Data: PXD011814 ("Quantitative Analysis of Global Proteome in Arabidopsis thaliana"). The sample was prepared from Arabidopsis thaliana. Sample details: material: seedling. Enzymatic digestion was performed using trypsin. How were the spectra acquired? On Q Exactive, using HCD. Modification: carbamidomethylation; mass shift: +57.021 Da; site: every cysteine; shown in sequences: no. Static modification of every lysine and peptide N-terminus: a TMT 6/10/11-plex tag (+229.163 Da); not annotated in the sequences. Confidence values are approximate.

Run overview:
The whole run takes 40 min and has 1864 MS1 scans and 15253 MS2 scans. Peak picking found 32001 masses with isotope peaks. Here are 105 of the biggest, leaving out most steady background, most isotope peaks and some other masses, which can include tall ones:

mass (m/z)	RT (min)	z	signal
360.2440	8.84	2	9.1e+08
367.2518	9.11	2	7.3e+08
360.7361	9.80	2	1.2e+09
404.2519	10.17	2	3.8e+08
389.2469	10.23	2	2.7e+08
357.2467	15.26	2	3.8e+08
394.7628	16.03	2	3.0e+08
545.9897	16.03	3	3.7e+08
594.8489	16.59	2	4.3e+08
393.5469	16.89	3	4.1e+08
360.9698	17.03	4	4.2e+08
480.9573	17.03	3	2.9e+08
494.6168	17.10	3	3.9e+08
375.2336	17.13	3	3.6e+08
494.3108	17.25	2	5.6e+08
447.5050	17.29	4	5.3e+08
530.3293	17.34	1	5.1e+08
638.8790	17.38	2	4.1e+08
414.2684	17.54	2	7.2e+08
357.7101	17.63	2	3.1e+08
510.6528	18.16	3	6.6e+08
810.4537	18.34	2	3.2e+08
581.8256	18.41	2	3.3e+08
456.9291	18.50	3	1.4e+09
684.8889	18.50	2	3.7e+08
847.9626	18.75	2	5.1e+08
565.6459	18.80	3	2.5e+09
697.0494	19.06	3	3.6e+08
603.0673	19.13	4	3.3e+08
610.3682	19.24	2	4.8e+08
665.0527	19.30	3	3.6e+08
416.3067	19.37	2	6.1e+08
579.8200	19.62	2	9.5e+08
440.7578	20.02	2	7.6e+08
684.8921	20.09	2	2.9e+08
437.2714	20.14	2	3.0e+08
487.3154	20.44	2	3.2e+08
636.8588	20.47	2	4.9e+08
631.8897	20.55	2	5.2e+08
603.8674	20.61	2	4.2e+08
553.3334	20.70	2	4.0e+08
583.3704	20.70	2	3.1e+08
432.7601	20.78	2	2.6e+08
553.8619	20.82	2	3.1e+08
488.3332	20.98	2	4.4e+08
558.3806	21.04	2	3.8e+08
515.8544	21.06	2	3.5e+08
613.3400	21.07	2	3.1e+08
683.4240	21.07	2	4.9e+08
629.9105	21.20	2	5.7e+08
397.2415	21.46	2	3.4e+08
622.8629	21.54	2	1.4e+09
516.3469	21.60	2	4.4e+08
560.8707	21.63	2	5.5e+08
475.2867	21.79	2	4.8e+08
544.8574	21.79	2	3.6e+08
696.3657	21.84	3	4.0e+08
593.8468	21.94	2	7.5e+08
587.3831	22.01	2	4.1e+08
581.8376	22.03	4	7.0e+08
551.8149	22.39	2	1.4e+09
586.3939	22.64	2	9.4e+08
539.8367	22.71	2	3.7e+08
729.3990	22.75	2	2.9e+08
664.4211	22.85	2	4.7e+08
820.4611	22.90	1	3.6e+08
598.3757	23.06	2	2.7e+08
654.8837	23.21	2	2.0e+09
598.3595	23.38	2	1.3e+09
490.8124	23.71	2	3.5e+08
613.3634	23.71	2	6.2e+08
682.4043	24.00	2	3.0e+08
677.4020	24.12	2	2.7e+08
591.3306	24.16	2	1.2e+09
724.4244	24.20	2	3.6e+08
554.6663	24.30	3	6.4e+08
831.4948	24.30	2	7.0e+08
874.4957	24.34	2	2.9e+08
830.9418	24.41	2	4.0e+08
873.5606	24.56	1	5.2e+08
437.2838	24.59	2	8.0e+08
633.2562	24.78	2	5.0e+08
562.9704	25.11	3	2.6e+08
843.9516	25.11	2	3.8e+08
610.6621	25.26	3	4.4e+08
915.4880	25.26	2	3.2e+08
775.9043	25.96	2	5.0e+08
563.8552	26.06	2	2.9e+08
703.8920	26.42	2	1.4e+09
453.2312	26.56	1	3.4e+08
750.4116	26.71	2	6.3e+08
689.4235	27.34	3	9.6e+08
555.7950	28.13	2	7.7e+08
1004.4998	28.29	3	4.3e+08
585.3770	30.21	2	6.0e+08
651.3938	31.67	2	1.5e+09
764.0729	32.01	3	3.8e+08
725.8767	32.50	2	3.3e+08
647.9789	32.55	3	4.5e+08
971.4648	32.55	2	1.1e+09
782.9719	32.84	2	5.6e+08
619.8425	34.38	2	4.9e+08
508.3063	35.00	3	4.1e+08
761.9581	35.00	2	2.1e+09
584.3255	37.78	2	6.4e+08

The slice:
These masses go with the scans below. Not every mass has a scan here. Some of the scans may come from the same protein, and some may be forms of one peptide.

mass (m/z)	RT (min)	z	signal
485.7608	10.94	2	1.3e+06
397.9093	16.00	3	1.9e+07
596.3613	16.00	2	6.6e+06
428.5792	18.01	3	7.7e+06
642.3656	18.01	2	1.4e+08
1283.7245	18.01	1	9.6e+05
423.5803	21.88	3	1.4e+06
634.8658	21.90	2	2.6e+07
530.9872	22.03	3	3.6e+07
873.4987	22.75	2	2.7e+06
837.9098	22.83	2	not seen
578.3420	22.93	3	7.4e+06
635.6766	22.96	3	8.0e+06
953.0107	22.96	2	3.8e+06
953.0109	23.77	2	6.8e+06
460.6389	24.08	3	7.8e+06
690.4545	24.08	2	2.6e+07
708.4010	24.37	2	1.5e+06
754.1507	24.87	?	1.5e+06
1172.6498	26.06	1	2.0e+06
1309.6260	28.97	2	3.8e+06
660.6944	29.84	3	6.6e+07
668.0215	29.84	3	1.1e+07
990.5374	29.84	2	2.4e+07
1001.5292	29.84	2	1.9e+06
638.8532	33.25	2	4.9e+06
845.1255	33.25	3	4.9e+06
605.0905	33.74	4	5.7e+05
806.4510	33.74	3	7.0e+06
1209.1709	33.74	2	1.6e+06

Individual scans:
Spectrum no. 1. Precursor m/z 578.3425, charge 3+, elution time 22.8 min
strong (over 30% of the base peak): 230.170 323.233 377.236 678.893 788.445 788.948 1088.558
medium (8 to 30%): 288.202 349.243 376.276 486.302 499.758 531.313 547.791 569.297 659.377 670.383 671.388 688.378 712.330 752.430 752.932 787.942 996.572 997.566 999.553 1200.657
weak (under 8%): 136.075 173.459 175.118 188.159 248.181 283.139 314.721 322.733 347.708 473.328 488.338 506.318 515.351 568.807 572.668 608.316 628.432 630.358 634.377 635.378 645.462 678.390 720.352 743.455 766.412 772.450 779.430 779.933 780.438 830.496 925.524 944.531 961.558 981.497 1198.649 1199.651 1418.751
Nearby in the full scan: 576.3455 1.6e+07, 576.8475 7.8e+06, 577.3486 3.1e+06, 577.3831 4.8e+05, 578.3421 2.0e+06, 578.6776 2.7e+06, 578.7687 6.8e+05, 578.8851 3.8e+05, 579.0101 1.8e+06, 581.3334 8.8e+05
Suggested sequence: FPGQLNSDLRK (99%)
Peaks accounted for: whole tag = 230.17, int(PGQ) = 283.14, y3-17(2+) = 314.72, y3(2+) = 323.23, a1 = 349.24, y1 = 376.28, b1 = 377.24, y2-17 = 515.35, b3 = 531.31, parent-17(3+) = 572.67, y3-17 = 628.43, y9(2+) = 630.36, y3 = 645.46, b4 = 659.38, y10-17(2+) = 670.38, y10(2+) = 678.89, y4-17 = 743.46, b5 = 772.45, y5-17 = 830.50, y6-17 = 944.53, y6 = 961.56, b8 = 1088.56

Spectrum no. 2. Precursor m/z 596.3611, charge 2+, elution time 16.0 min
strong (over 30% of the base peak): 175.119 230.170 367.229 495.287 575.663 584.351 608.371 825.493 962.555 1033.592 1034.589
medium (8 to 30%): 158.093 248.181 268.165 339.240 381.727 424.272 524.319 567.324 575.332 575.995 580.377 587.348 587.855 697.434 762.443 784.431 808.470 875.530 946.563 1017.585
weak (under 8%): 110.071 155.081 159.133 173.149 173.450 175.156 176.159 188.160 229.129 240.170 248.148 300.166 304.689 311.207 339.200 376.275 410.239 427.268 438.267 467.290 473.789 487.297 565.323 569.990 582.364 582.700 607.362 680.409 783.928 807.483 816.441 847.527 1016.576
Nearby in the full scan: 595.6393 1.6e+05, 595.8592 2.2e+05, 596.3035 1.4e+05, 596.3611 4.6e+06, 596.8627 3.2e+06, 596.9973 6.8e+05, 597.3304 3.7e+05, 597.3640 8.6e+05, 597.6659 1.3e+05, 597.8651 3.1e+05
Suggested sequence: HQIPGLAAR (99%)
Peaks accounted for: imm. H = 110.07, int(PG) = 155.08, y1-17 = 158.09, y1 = 175.12, y2-17 = 229.13, whole tag = 230.17, int(IPG) = 268.17, y3-17 = 300.17, int(QIP) = 339.20, b1 = 367.23, b5(2+) = 381.73, int(PGLAA) = 410.24, b6(2+) = 438.27, a2 = 467.29, b7(2+) = 473.79, y5 = 487.30, b2 = 495.29, y6-17 = 567.32, a3 = 580.38, y6 = 584.35, b3 = 608.37, y7-17 = 680.41, y7 = 697.43, b5 = 762.44, y8-17 = 808.47, y8 = 825.49, b6 = 875.53, b7 = 946.56

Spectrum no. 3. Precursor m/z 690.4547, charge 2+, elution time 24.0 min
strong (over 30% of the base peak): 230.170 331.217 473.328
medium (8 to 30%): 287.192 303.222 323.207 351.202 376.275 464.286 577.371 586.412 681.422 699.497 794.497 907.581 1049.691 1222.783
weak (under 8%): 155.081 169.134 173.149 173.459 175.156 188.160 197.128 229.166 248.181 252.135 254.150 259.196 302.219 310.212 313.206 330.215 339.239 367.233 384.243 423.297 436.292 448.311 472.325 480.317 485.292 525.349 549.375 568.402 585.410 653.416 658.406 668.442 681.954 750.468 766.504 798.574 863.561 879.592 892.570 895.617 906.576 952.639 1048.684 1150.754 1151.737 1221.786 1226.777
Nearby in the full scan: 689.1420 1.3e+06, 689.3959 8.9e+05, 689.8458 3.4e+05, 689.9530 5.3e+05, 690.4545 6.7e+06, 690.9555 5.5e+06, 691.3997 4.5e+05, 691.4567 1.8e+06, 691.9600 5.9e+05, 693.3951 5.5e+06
Suggested sequence: TPGPVIIPK (99%)
Peaks accounted for: int(PG) = 155.08, int(PV-28) = 169.13, int(PV) = 197.13, whole tag = 230.17, int(PGP) = 252.14, int(GPV) = 254.15, a1 = 303.22, int(PVI) = 310.21, b1 = 331.22, int(PGPV) = 351.20, int(GPVI) = 367.23, y1 = 376.28, int(PVII) = 423.30, y6(2+) = 448.31, int(PGPVI) = 464.29, y2 = 473.33, b3 = 485.29, y8(2+) = 525.35, y3-18 = 568.40, int(PGPVII) = 577.37, y3 = 586.41, y4 = 699.50, a6 = 766.50, b6 = 794.50, a7 = 879.59, y6 = 895.62, b7 = 907.58, y7 = 952.64, y8 = 1049.69

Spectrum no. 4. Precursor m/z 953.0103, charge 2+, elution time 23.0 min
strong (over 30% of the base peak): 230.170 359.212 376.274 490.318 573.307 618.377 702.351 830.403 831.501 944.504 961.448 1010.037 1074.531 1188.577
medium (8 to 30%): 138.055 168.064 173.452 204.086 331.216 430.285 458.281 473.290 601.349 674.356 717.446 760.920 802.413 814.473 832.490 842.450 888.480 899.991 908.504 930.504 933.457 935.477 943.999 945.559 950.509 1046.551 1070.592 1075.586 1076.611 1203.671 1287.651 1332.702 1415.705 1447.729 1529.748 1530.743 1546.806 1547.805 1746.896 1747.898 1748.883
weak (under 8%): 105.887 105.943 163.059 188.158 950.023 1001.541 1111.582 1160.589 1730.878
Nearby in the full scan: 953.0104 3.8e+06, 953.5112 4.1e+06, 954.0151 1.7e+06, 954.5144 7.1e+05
Suggested sequence: EVDEQMLNVQNK (60%); alternatively EVDEQMINVQNK (35%)
Mass alone cannot separate the I and L versions.
Peaks accounted for (first sequence): whole tag = 230.17, a1 = 331.22, b1 = 359.21, y1 = 376.27, a2 = 430.29, b2 = 458.28, y2-17 = 473.29, y2 = 490.32, b3 = 573.31, y3-17 = 601.35, y3 = 618.38, a4 = 674.36, b4 = 702.35, y4 = 717.45, a5 = 802.41, b5 = 830.40, a6 = 933.46, parent-18(2+) = 944.00, parent-17(2+) = 944.50, b6 = 961.45, b7 = 1074.53, b8 = 1188.58, y8 = 1203.67, b9 = 1287.65, y9 = 1332.70, b10 = 1415.71, y10 = 1447.73, b11 = 1529.75, b11+i = 1530.74, y11 = 1546.81, y11+i = 1547.81

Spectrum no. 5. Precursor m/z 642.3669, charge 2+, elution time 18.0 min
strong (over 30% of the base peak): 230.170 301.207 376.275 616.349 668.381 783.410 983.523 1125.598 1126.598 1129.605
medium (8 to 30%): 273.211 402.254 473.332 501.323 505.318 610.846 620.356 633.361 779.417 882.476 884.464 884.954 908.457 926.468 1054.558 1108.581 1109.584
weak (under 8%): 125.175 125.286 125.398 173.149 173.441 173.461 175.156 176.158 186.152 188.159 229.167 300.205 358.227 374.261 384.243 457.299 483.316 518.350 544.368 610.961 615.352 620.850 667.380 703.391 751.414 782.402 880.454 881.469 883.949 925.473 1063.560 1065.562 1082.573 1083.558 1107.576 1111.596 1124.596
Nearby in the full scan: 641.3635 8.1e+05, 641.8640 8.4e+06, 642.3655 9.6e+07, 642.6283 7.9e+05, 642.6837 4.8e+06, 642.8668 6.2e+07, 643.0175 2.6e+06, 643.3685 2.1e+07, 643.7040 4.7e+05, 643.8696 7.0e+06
Suggested sequence: ATVDYEK (99%)
Peaks accounted for: whole tag = 230.17, a1 = 273.21, b1 = 301.21, a2 = 374.26, y1 = 376.28, b2-18 = 384.24, b2 = 402.25, a3 = 473.33, b3-18 = 483.32, b3 = 501.32, y2 = 505.32, b4 = 616.35, parent-18(2+) = 633.36, y3 = 668.38, a5 = 751.41, b5 = 779.42, y4 = 783.41, y5 = 882.48, b6 = 908.46, y6 = 983.52

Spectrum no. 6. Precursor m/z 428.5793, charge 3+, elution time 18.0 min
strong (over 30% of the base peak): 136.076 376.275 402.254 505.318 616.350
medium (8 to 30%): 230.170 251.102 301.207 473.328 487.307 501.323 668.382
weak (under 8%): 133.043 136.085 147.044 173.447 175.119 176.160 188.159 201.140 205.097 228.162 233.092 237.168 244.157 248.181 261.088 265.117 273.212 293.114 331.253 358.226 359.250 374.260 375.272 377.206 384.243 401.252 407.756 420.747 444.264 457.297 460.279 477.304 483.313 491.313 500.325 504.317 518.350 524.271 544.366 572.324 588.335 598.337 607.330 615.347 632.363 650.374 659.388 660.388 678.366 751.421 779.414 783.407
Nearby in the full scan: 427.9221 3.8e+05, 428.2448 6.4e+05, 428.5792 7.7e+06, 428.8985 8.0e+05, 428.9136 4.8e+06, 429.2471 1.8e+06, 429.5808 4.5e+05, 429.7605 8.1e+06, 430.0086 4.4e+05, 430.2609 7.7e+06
The same neutral mass as scan 5, in a different charge state and at about the same time. The peaks in common include scan 5's b2, b3, b4, b5, y1, y2, y3 and y4.
Suggested sequence: ATVDYEK (98%)
Peaks accounted for: imm. Y = 136.08, whole tag = 230.17, y2-18(2+) = 244.16, int(YE-28) = 265.12, a1 = 273.21, int(YE) = 293.11, b1 = 301.21, y1-17 = 359.25, a2 = 374.26, y1 = 376.28, b2-18 = 384.24, b2 = 402.25, a3 = 473.33, b3-18 = 483.31, y2-18 = 487.31, b3 = 501.32, y2 = 505.32, b4-18 = 598.34, b4 = 616.35, y3-18 = 650.37, y3 = 668.38, a5 = 751.42, b5 = 779.41, y4 = 783.41

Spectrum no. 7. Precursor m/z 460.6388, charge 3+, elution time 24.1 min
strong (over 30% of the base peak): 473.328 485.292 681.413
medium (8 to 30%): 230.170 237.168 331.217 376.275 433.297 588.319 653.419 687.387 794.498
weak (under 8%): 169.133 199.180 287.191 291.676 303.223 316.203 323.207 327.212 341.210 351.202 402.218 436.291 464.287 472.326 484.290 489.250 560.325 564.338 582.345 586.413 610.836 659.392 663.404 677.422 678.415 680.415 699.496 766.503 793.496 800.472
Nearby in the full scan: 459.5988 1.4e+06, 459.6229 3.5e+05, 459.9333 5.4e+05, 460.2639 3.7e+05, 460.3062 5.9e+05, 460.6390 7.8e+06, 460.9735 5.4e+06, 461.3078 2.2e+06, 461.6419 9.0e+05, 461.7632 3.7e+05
Same neutral mass as scan 3, at another charge and at about the same time. The peaks in common include scan 3's b1, b3, b6, y1, y2, y3 and y4.
Suggested sequence: TPGPVIIPK (99%)
Peaks accounted for: whole tag = 230.17, y2(2+) = 237.17, a1 = 303.22, b1 = 331.22, int(PGPV) = 351.20, y1 = 376.28, int(PGPVI) = 464.29, y2 = 473.33, b3 = 485.29, b4-18 = 564.34, b4 = 582.35, y3 = 586.41, a5 = 653.42, b5-18 = 663.40, b5 = 681.41, y4 = 699.50, a6 = 766.50, b6 = 794.50

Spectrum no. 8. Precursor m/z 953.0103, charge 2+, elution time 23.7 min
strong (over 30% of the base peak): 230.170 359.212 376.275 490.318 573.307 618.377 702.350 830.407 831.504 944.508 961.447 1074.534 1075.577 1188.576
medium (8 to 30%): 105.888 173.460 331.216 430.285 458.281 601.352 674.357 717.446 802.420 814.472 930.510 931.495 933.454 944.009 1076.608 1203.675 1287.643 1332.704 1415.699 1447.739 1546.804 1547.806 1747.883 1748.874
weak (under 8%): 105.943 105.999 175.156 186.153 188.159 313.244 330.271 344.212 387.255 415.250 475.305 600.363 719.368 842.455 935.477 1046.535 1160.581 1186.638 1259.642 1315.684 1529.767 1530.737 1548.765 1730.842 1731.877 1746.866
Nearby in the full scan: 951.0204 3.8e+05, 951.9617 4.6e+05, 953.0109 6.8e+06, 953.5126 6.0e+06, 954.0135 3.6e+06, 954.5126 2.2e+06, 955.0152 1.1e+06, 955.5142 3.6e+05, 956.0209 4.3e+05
Suggested sequence: EVDEQMLNVQNK (60%); alternatively EVDEQMINVQNK (35%)
Mass alone cannot separate the I and L versions.
Peaks accounted for (first sequence): whole tag = 230.17, a1 = 331.22, b1 = 359.21, y1 = 376.28, a2 = 430.29, b2 = 458.28, y2 = 490.32, b3 = 573.31, y3-18 = 600.36, y3-17 = 601.35, y3 = 618.38, a4 = 674.36, b4 = 702.35, y4 = 717.45, b5 = 830.41, a6 = 933.45, parent-18(2+) = 944.01, b6 = 961.45, a7 = 1046.54, b7 = 1074.53, a8 = 1160.58, y8-17 = 1186.64, b8 = 1188.58, y8 = 1203.68, a9 = 1259.64, b9 = 1287.64, y9-17 = 1315.68, y9 = 1332.70, b10 = 1415.70, y10 = 1447.74, y11 = 1546.80, y11+i = 1547.81

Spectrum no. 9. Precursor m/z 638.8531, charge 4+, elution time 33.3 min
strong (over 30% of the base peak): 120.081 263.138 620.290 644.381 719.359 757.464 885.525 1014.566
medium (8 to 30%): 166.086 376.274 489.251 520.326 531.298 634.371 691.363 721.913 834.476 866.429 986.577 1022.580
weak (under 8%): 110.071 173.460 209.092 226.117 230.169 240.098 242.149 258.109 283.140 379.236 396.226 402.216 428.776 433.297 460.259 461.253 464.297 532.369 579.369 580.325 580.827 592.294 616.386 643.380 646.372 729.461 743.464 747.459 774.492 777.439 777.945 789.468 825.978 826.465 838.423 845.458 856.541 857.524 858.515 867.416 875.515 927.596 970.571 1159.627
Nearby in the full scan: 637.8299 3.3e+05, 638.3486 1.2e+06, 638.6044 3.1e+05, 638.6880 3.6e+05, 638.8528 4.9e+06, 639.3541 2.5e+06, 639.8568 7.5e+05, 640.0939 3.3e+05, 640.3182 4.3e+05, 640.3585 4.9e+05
Suggested sequence: GDSMVFP[+15.9949]QGLLHFQLNSGK selected as M+3 (90%)
Peaks accounted for: imm. H = 110.07, imm. F = 120.08, whole tag = 230.17, y1 = 376.27, b2 = 402.22, y2 = 433.30, a3 = 461.25, b3 = 489.25, y3 = 520.33, y8(2+) = 580.33, y8(2+)+i = 580.83, a4 = 592.29, b4 = 620.29, y4 = 634.37, a5 = 691.36, b5 = 719.36, y11(2+) = 721.91, y5 = 747.46, y12-17(2+) = 777.44, y12-17(2+)+i = 777.95, b6 = 866.43, y6 = 875.52, y7 = 1022.58, y8 = 1159.63

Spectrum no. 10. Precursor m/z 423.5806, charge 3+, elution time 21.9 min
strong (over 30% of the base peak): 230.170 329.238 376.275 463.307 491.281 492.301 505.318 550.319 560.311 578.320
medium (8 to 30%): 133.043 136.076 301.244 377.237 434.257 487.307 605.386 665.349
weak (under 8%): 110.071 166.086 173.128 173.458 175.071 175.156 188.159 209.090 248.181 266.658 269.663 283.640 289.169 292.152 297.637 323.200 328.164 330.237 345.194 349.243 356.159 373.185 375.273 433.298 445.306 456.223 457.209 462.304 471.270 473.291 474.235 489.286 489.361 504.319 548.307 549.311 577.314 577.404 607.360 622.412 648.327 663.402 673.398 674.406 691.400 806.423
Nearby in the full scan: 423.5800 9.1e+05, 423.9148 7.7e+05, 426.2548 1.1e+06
Suggested sequence: FGGSLDSK (99%)
Peaks accounted for: whole tag = 230.17, a1 = 349.24, y1 = 376.28, b1 = 377.24, b2 = 434.26, y2 = 463.31, b3 = 491.28, a4 = 550.32, b4-18 = 560.31, b4 = 578.32, a5 = 663.40, b5 = 691.40, b6 = 806.42

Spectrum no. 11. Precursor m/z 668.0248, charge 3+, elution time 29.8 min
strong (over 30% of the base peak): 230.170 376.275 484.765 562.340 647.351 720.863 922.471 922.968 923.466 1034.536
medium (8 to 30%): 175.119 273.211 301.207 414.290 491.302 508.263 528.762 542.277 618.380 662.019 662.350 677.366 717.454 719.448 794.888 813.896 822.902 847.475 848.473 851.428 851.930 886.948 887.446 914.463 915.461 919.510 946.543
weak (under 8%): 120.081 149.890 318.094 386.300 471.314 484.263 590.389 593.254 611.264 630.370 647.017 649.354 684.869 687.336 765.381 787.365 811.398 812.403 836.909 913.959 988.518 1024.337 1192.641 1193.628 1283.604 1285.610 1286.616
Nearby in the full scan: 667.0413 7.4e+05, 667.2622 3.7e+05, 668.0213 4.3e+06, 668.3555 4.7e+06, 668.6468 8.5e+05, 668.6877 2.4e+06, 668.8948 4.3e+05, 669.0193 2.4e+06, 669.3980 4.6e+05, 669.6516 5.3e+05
Suggested sequence: AIGFVSDDVGLDADK + a sodium ion in place of a proton (+21.982 Da) (site open) (90%)
Peaks accounted for: imm. F = 120.08, whole tag = 230.17, a1 = 273.21, b1 = 301.21, y1 = 376.28, a2 = 386.30, b2 = 414.29, b3 = 471.31, y2 = 491.30, y8(2+) = 542.28, y3 = 562.34, a4 = 590.39, b4 = 618.38, parent-18(3+) = 662.02, parent-17(3+) = 662.35, y4 = 677.37, b5 = 717.45, y13(2+) = 794.89, y6 = 847.48, y14(2+) = 851.43, y14(2+)+i = 851.93, b7 = 919.51, y7 = 946.54, y10 = 1285.61, y10+i = 1286.62

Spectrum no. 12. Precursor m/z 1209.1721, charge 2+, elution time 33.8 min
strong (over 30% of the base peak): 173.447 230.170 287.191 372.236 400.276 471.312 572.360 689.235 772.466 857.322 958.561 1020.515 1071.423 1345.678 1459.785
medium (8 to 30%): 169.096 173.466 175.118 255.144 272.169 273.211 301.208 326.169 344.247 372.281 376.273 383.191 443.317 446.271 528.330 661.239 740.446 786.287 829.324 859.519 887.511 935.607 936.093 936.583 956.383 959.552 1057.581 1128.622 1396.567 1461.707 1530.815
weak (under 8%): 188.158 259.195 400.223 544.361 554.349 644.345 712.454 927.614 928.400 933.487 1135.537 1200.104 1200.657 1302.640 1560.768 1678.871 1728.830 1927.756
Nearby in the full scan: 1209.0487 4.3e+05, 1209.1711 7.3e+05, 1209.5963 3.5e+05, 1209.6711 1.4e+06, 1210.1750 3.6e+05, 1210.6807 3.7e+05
Suggested sequence: AAVTPAFAPAYAGIN[+0.9840]GLGVSLAR (98%)
Peaks accounted for: y1 = 175.12, whole tag = 230.17, a1 = 273.21, b1 = 301.21, a2 = 344.25, a3 = 443.32, y4 = 446.27, b3 = 471.31, a4 = 544.36, b4-18 = 554.35, b4 = 572.36, a6 = 712.45, b6 = 740.45, y8 = 772.47, a7 = 859.52, b7 = 887.51, b8 = 958.56, y11 = 1057.58, y12 = 1128.62, parent-17(2+) = 1200.66, y15 = 1459.79, y16 = 1530.82

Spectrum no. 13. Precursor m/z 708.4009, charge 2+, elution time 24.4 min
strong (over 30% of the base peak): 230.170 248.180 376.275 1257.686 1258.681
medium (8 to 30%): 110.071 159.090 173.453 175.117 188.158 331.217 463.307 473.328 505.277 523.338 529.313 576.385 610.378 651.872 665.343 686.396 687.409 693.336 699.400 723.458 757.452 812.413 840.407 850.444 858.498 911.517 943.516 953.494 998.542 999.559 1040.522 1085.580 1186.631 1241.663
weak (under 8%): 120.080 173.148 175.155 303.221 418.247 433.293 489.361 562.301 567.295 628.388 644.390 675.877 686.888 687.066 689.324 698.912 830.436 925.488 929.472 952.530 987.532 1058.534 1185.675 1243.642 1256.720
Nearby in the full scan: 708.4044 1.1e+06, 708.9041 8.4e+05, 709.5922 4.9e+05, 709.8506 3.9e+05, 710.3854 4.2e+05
Suggested sequence: TSSGMFLSK (99%)
Peaks accounted for: imm. F = 120.08, whole tag = 230.17, a1 = 303.22, b1 = 331.22, y1 = 376.28, b2 = 418.25, y2 = 463.31, b3 = 505.28, b4 = 562.30, y3 = 576.39, a5 = 665.34, b5 = 693.34, parent-18(2+) = 699.40, y4 = 723.46, a6 = 812.41, b6 = 840.41, y6 = 911.52, b7 = 953.49, y7 = 998.54, b8 = 1040.52, y8 = 1085.58

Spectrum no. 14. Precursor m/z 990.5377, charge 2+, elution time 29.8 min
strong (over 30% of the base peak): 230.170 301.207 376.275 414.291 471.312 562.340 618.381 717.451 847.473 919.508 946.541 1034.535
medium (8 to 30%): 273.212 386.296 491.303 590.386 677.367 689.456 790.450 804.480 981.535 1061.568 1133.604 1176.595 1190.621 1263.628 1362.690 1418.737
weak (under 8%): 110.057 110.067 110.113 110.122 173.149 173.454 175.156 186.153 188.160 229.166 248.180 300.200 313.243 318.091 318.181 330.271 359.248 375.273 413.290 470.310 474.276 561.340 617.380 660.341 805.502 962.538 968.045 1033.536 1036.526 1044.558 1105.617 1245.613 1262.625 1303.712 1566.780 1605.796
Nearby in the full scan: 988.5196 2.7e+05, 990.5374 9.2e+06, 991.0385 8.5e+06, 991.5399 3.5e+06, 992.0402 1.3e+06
Compared with scan 11, the neutral mass is about 21.99 Da lighter. The peaks in common include scan 11's b5, b7, y1, y2, y3, y4, y6 and y7. Moved by the same mass: scan 11's y10 to 1263.63.
Suggested sequence: AIGFVSDDVGLDADK (99%)
Peaks accounted for: whole tag = 230.17, a1 = 273.21, b1 = 301.21, int(SDD) = 318.09, int(IGF) = 318.18, y1-17 = 359.25, y1 = 376.28, a2 = 386.30, b2 = 414.29, b3 = 471.31, y2-17 = 474.28, y2 = 491.30, y3 = 562.34, a4 = 590.39, b4 = 618.38, y4-17 = 660.34, y4 = 677.37, a5 = 689.46, b5 = 717.45, y5 = 790.45, b6 = 804.48, y6 = 847.47, b7 = 919.51, y7 = 946.54, parent-18(2+) = 981.54, b8 = 1034.54, y8 = 1061.57, b9 = 1133.60, y9 = 1176.60, b10 = 1190.62, y10-18 = 1245.61, y10 = 1263.63, b11 = 1303.71, y11 = 1362.69, b12 = 1418.74, y13 = 1566.78

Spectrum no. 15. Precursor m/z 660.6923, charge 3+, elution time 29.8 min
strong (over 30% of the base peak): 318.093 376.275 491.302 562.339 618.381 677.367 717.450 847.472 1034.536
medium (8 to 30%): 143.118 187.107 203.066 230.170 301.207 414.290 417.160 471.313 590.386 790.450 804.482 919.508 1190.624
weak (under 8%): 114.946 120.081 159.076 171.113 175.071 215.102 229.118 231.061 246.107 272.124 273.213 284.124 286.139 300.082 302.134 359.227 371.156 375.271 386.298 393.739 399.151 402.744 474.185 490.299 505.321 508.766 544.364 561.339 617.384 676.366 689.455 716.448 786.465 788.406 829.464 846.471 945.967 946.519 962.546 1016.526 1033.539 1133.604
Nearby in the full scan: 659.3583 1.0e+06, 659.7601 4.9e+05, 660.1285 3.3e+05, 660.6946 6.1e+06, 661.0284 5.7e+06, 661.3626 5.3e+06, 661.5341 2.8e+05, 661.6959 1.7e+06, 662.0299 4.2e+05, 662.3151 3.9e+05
The same neutral mass as scan 14, at another charge and at about the same time. Recurring here: that scan's b9, b10, y1, y2, y3, y4, y5 and y6.
Suggested sequence: AIGFVSDDVGLDADK (99%)
Peaks accounted for: imm. F = 120.08, int(IG-28) = 143.12, int(IG) = 171.11, int(SD-28) = 175.07, int(VS) = 187.11, int(SD) = 203.07, int(DV) = 215.10, int(LD) = 229.12, whole tag = 230.17, int(DD) = 231.06, int(DVG) = 272.12, a1 = 273.21, int(VSD-18) = 284.12, int(GLD) = 286.14, int(SDD-18) = 300.08, b1 = 301.21, int(VSD) = 302.13, int(SDD) = 318.09, y1 = 376.28, a2 = 386.30, b2 = 414.29, int(VSDD) = 417.16, b3 = 471.31, y2 = 491.30, y3 = 562.34, a4 = 590.39, b4 = 618.38, y4 = 677.37, a5 = 689.46, b5 = 717.45, b6-18 = 786.47, y5 = 790.45, b6 = 804.48, y6-18 = 829.46, y6 = 847.47, b7 = 919.51, b8-18 = 1016.53, b8 = 1034.54, b9 = 1133.60, b10 = 1190.62

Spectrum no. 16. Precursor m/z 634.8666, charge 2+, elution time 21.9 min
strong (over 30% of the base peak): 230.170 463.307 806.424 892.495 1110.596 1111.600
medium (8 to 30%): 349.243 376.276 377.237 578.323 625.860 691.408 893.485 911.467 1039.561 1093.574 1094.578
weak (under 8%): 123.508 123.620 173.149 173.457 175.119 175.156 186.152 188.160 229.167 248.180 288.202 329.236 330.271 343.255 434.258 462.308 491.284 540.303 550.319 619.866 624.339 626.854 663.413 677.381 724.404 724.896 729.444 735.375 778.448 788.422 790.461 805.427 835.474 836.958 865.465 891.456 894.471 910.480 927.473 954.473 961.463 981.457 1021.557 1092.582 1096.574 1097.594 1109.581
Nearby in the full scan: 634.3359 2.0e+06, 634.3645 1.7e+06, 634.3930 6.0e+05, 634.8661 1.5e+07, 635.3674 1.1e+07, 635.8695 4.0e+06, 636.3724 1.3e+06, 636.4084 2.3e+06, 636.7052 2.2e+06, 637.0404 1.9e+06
The same neutral mass as scan 10, in a different charge state and at about the same time. Shared peaks include that scan's b1, b2, b3, b4, b5, b6, y1 and y2.
Suggested sequence: FGGSLDSK (99%)
Peaks accounted for: whole tag = 230.17, a1 = 349.24, y1 = 376.28, b1 = 377.24, b2 = 434.26, y2 = 463.31, b3 = 491.28, a4 = 550.32, b4 = 578.32, parent-18(2+) = 625.86, b5 = 691.41, y5 = 778.45, b6-18 = 788.42, b6 = 806.42, y6 = 835.47, y7 = 892.50

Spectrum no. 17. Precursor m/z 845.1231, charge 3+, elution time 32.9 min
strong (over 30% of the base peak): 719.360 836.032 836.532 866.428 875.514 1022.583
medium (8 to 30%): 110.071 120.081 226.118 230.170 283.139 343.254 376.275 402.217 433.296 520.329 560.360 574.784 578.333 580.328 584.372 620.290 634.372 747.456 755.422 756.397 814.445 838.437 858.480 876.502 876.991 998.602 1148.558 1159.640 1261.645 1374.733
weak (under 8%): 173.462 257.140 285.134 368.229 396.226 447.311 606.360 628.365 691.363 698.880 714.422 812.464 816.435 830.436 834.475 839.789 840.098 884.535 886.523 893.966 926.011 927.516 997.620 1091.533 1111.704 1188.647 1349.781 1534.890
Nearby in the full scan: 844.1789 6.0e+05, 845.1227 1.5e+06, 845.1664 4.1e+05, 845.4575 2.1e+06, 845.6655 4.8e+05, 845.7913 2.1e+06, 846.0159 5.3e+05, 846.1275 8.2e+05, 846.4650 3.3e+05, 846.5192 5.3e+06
Suggested sequence: GDSMVFPQGLLHFQLNSGK (99%)
Peaks accounted for: imm. H = 110.07, imm. F = 120.08, int(PQ) = 226.12, whole tag = 230.17, int(HF-28) = 257.14, int(PQG) = 283.14, int(HF) = 285.13, y1 = 376.28, int(PQGL) = 396.23, b2 = 402.22, y2 = 433.30, y3 = 520.33, y8(2+) = 580.33, b4 = 620.29, y4 = 634.37, a5 = 691.36, b5 = 719.36, y5 = 747.46, b12(2+) = 756.40, y13(2+) = 834.48, a6 = 838.44, y6-17 = 858.48, b6 = 866.43, y6 = 875.51, b14(2+) = 893.97, y7 = 1022.58, b8 = 1091.53, b9 = 1148.56, y8 = 1159.64, b10 = 1261.65, b11 = 1374.73

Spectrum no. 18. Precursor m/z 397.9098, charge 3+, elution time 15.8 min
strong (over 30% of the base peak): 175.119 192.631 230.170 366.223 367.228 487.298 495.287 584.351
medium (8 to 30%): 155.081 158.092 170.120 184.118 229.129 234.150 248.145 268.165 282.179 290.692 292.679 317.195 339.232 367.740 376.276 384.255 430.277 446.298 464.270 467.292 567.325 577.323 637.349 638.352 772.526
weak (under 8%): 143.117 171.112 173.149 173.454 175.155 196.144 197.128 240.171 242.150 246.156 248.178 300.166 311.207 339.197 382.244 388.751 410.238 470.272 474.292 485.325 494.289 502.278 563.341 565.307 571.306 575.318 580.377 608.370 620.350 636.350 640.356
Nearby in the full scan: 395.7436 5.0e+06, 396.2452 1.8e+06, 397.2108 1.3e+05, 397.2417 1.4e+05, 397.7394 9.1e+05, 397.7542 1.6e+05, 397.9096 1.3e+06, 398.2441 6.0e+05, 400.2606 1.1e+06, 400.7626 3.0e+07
The same neutral mass as scan 2, in a different charge state and at about the same time. The peaks in common include that scan's b1, b2, b3, y1, y5 and y6.
Suggested sequence: HQIPGLAAR (99%)
Peaks accounted for: int(GL-28) = 143.12, int(PG) = 155.08, y1-17 = 158.09, int(GL) = 171.11, y1 = 175.12, b1(2+) = 184.12, y2-17 = 229.13, whole tag = 230.17, int(QI) = 242.15, y2 = 246.16, b2(2+) = 248.15, int(IPG) = 268.17, y6(2+) = 292.68, y3-17 = 300.17, y3 = 317.20, a1 = 339.23, b1 = 367.23, int(PGLAA) = 410.24, y4 = 430.28, a2 = 467.29, y5-17 = 470.27, y5 = 487.30, b2 = 495.29, y6-17 = 567.33, a3 = 580.38, y6 = 584.35, b3 = 608.37

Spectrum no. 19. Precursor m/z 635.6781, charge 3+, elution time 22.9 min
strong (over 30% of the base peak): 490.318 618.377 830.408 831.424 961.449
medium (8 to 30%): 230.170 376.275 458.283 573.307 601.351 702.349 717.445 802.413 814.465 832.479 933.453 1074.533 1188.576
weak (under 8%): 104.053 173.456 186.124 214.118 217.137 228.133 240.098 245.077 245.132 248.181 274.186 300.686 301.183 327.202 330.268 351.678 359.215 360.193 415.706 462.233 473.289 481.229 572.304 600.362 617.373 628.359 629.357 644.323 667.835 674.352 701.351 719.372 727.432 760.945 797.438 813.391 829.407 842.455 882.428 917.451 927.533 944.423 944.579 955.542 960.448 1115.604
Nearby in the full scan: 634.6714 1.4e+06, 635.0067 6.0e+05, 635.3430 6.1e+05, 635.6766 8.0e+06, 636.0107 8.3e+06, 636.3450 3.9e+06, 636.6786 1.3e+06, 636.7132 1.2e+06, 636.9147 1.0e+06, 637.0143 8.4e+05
Suggested sequence: EVDEQMLNVQNK (60%); alternatively EVDEQMINVQNK (35%)
Mass alone cannot separate the I and L versions.
Peaks accounted for (first sequence): imm. M = 104.05, int(NV-28) = 186.12, int(NV) = 214.12, int(ML-28) = 217.14, int(LN) = 228.13, whole tag = 230.17, int(DE) = 245.08, int(ML) = 245.13, int(LNV) = 327.20, b1 = 359.22, y1 = 376.28, b2 = 458.28, y2-17 = 473.29, y2 = 490.32, b3 = 573.31, y3-18 = 600.36, y3-17 = 601.35, y3 = 618.38, a4 = 674.35, b4 = 702.35, y4 = 717.45, a5 = 802.41, y5-17 = 814.47, b5 = 830.41, a6 = 933.45, b6-17 = 944.42, y6 = 944.58, b6 = 961.45, b7 = 1074.53, b8 = 1188.58

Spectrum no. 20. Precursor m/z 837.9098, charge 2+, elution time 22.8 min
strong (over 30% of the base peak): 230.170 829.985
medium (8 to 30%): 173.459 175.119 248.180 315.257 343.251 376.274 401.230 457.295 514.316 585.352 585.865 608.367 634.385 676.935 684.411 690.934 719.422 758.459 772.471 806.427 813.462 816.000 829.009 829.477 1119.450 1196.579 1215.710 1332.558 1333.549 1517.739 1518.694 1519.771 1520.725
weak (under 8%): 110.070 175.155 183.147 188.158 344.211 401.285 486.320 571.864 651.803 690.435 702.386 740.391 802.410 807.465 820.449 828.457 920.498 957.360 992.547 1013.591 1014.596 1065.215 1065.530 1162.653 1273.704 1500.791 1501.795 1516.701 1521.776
Suggested sequence: INVYYNEASCGR (90%)
Peaks accounted for: y1 = 175.12, whole tag = 230.17, a1 = 315.26, b1 = 343.25, b2 = 457.30, b4 = 719.42, y9 = 1119.45, y11 = 1332.56

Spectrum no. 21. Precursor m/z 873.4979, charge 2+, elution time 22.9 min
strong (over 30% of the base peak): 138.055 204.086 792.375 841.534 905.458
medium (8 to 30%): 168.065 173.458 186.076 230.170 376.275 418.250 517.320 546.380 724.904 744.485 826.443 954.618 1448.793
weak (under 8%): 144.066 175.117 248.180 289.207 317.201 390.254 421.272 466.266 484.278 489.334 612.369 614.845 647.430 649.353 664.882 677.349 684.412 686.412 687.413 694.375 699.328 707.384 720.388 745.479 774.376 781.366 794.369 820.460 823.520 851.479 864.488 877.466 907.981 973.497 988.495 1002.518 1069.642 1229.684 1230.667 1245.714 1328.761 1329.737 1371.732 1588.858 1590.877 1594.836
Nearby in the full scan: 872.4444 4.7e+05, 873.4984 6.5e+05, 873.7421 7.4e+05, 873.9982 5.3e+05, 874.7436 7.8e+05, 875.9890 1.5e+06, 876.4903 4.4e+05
Suggested sequence: STVCDIPPTGLK (99%)
Peaks accounted for: whole tag = 230.17, a1 = 289.21, b1 = 317.20, y1 = 376.28, a2 = 390.25, b2 = 418.25, y6(2+) = 421.27, int(PPTGL) = 466.27, b3 = 517.32, y3 = 546.38, y4 = 647.43, a4 = 649.35, y10(2+) = 664.88, b4 = 677.35, y5 = 744.49, b5-18 = 774.38, b5 = 792.38, y6-18 = 823.52, y6 = 841.53, parent-18(2+) = 864.49, a6 = 877.47, b6 = 905.46, y7 = 954.62, b7 = 1002.52, y8 = 1069.64, y9 = 1229.68, y10 = 1328.76

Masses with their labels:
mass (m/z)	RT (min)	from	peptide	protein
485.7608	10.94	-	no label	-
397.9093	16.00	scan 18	HQIPGLAAR	soluble epoxide hydrolase (A0A7G2EFD3)
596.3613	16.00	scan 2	HQIPGLAAR	soluble epoxide hydrolase (A0A7G2EFD3)
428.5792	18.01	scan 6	ATVDYEK	SAM1
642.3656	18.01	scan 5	ATVDYEK	SAM1
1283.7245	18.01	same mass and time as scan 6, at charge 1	ATVDYEK	SAM1
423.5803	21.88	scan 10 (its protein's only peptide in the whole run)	FGGSLDSK	OST48 (rests on one peptide)
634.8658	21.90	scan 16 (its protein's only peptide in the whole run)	FGGSLDSK	OST48 (rests on one peptide)
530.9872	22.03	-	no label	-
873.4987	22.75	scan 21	STVCDIPPTGLK	TUBB3 (or a close relative)
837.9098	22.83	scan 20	INVYYNEASCGR	TUBB3
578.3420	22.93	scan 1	FPGQLNSDLRK	TUBB3 (or a close relative)
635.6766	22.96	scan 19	EVDEQMLNVQNK (I or L uncertain)	TUBB3 (or a close relative)
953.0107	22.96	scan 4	EVDEQMLNVQNK (I or L uncertain)	TUBB3 (or a close relative)
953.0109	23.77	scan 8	EVDEQMLNVQNK (I or L uncertain)	TUBB3 (or a close relative)
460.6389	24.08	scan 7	TPGPVIIPK	soluble epoxide hydrolase (A0A7G2EFD3)
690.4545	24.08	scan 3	TPGPVIIPK	soluble epoxide hydrolase (A0A7G2EFD3)
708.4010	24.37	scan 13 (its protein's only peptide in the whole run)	TSSGMFLSK	P4H7 (rests on one peptide)
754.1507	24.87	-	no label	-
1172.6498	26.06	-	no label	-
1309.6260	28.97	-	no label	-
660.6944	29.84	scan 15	AIGFVSDDVGLDADK	SAM1
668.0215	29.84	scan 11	AIGFVSDDVGLDADK + a sodium ion in place of a proton (+21.982 Da) (site open)	SAM1
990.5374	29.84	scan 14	AIGFVSDDVGLDADK	SAM1
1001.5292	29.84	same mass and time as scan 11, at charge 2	AIGFVSDDVGLDADK with a sodium ion in place of a proton (+21.982 Da) (unlocalised)	SAM1
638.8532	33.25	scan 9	GDSMVFP[+15.9949]QGLLHFQLNSGK selected as M+3	GER3
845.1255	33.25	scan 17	GDSMVFPQGLLHFQLNSGK	GER3
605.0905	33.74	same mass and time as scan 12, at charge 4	AAVTPAFAPAYAGIN[+0.9840]GLGVSLAR	GER3
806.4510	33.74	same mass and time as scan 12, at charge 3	AAVTPAFAPAYAGIN[+0.9840]GLGVSLAR	GER3
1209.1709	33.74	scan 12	AAVTPAFAPAYAGIN[+0.9840]GLGVSLAR	GER3

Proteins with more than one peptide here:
- Scans 1, 4, 8, 19, 20 and 21: 4 peptides of Tubulin beta-3 chain (TUBB3, Q9ASR0). These scans cover residues 47-58, 242-252, 325-336 and 351-362 of its 450 residues. 3 of the peptides could also come from a close relative.
- Scans 2, 3, 7 and 18: 2 peptides of soluble epoxide hydrolase (AT9943_LOCUS7772, A0A7G2EFD3). These scans cover residues 41-49 and 185-193 of its 321 residues.
- Scans 5, 6, 11, 14 and 15: 2 peptides of S-adenosylmethionine synthase 1 (SAM1, P23686). These scans cover residues 61-67 and 75-89 of its 393 residues.
- Scans 9, 12 and 17: 2 peptides of Germin-like protein subfamily 3 member 3 (GER3, P94072). These scans cover residues 69-91 and 138-156 of its 211 residues.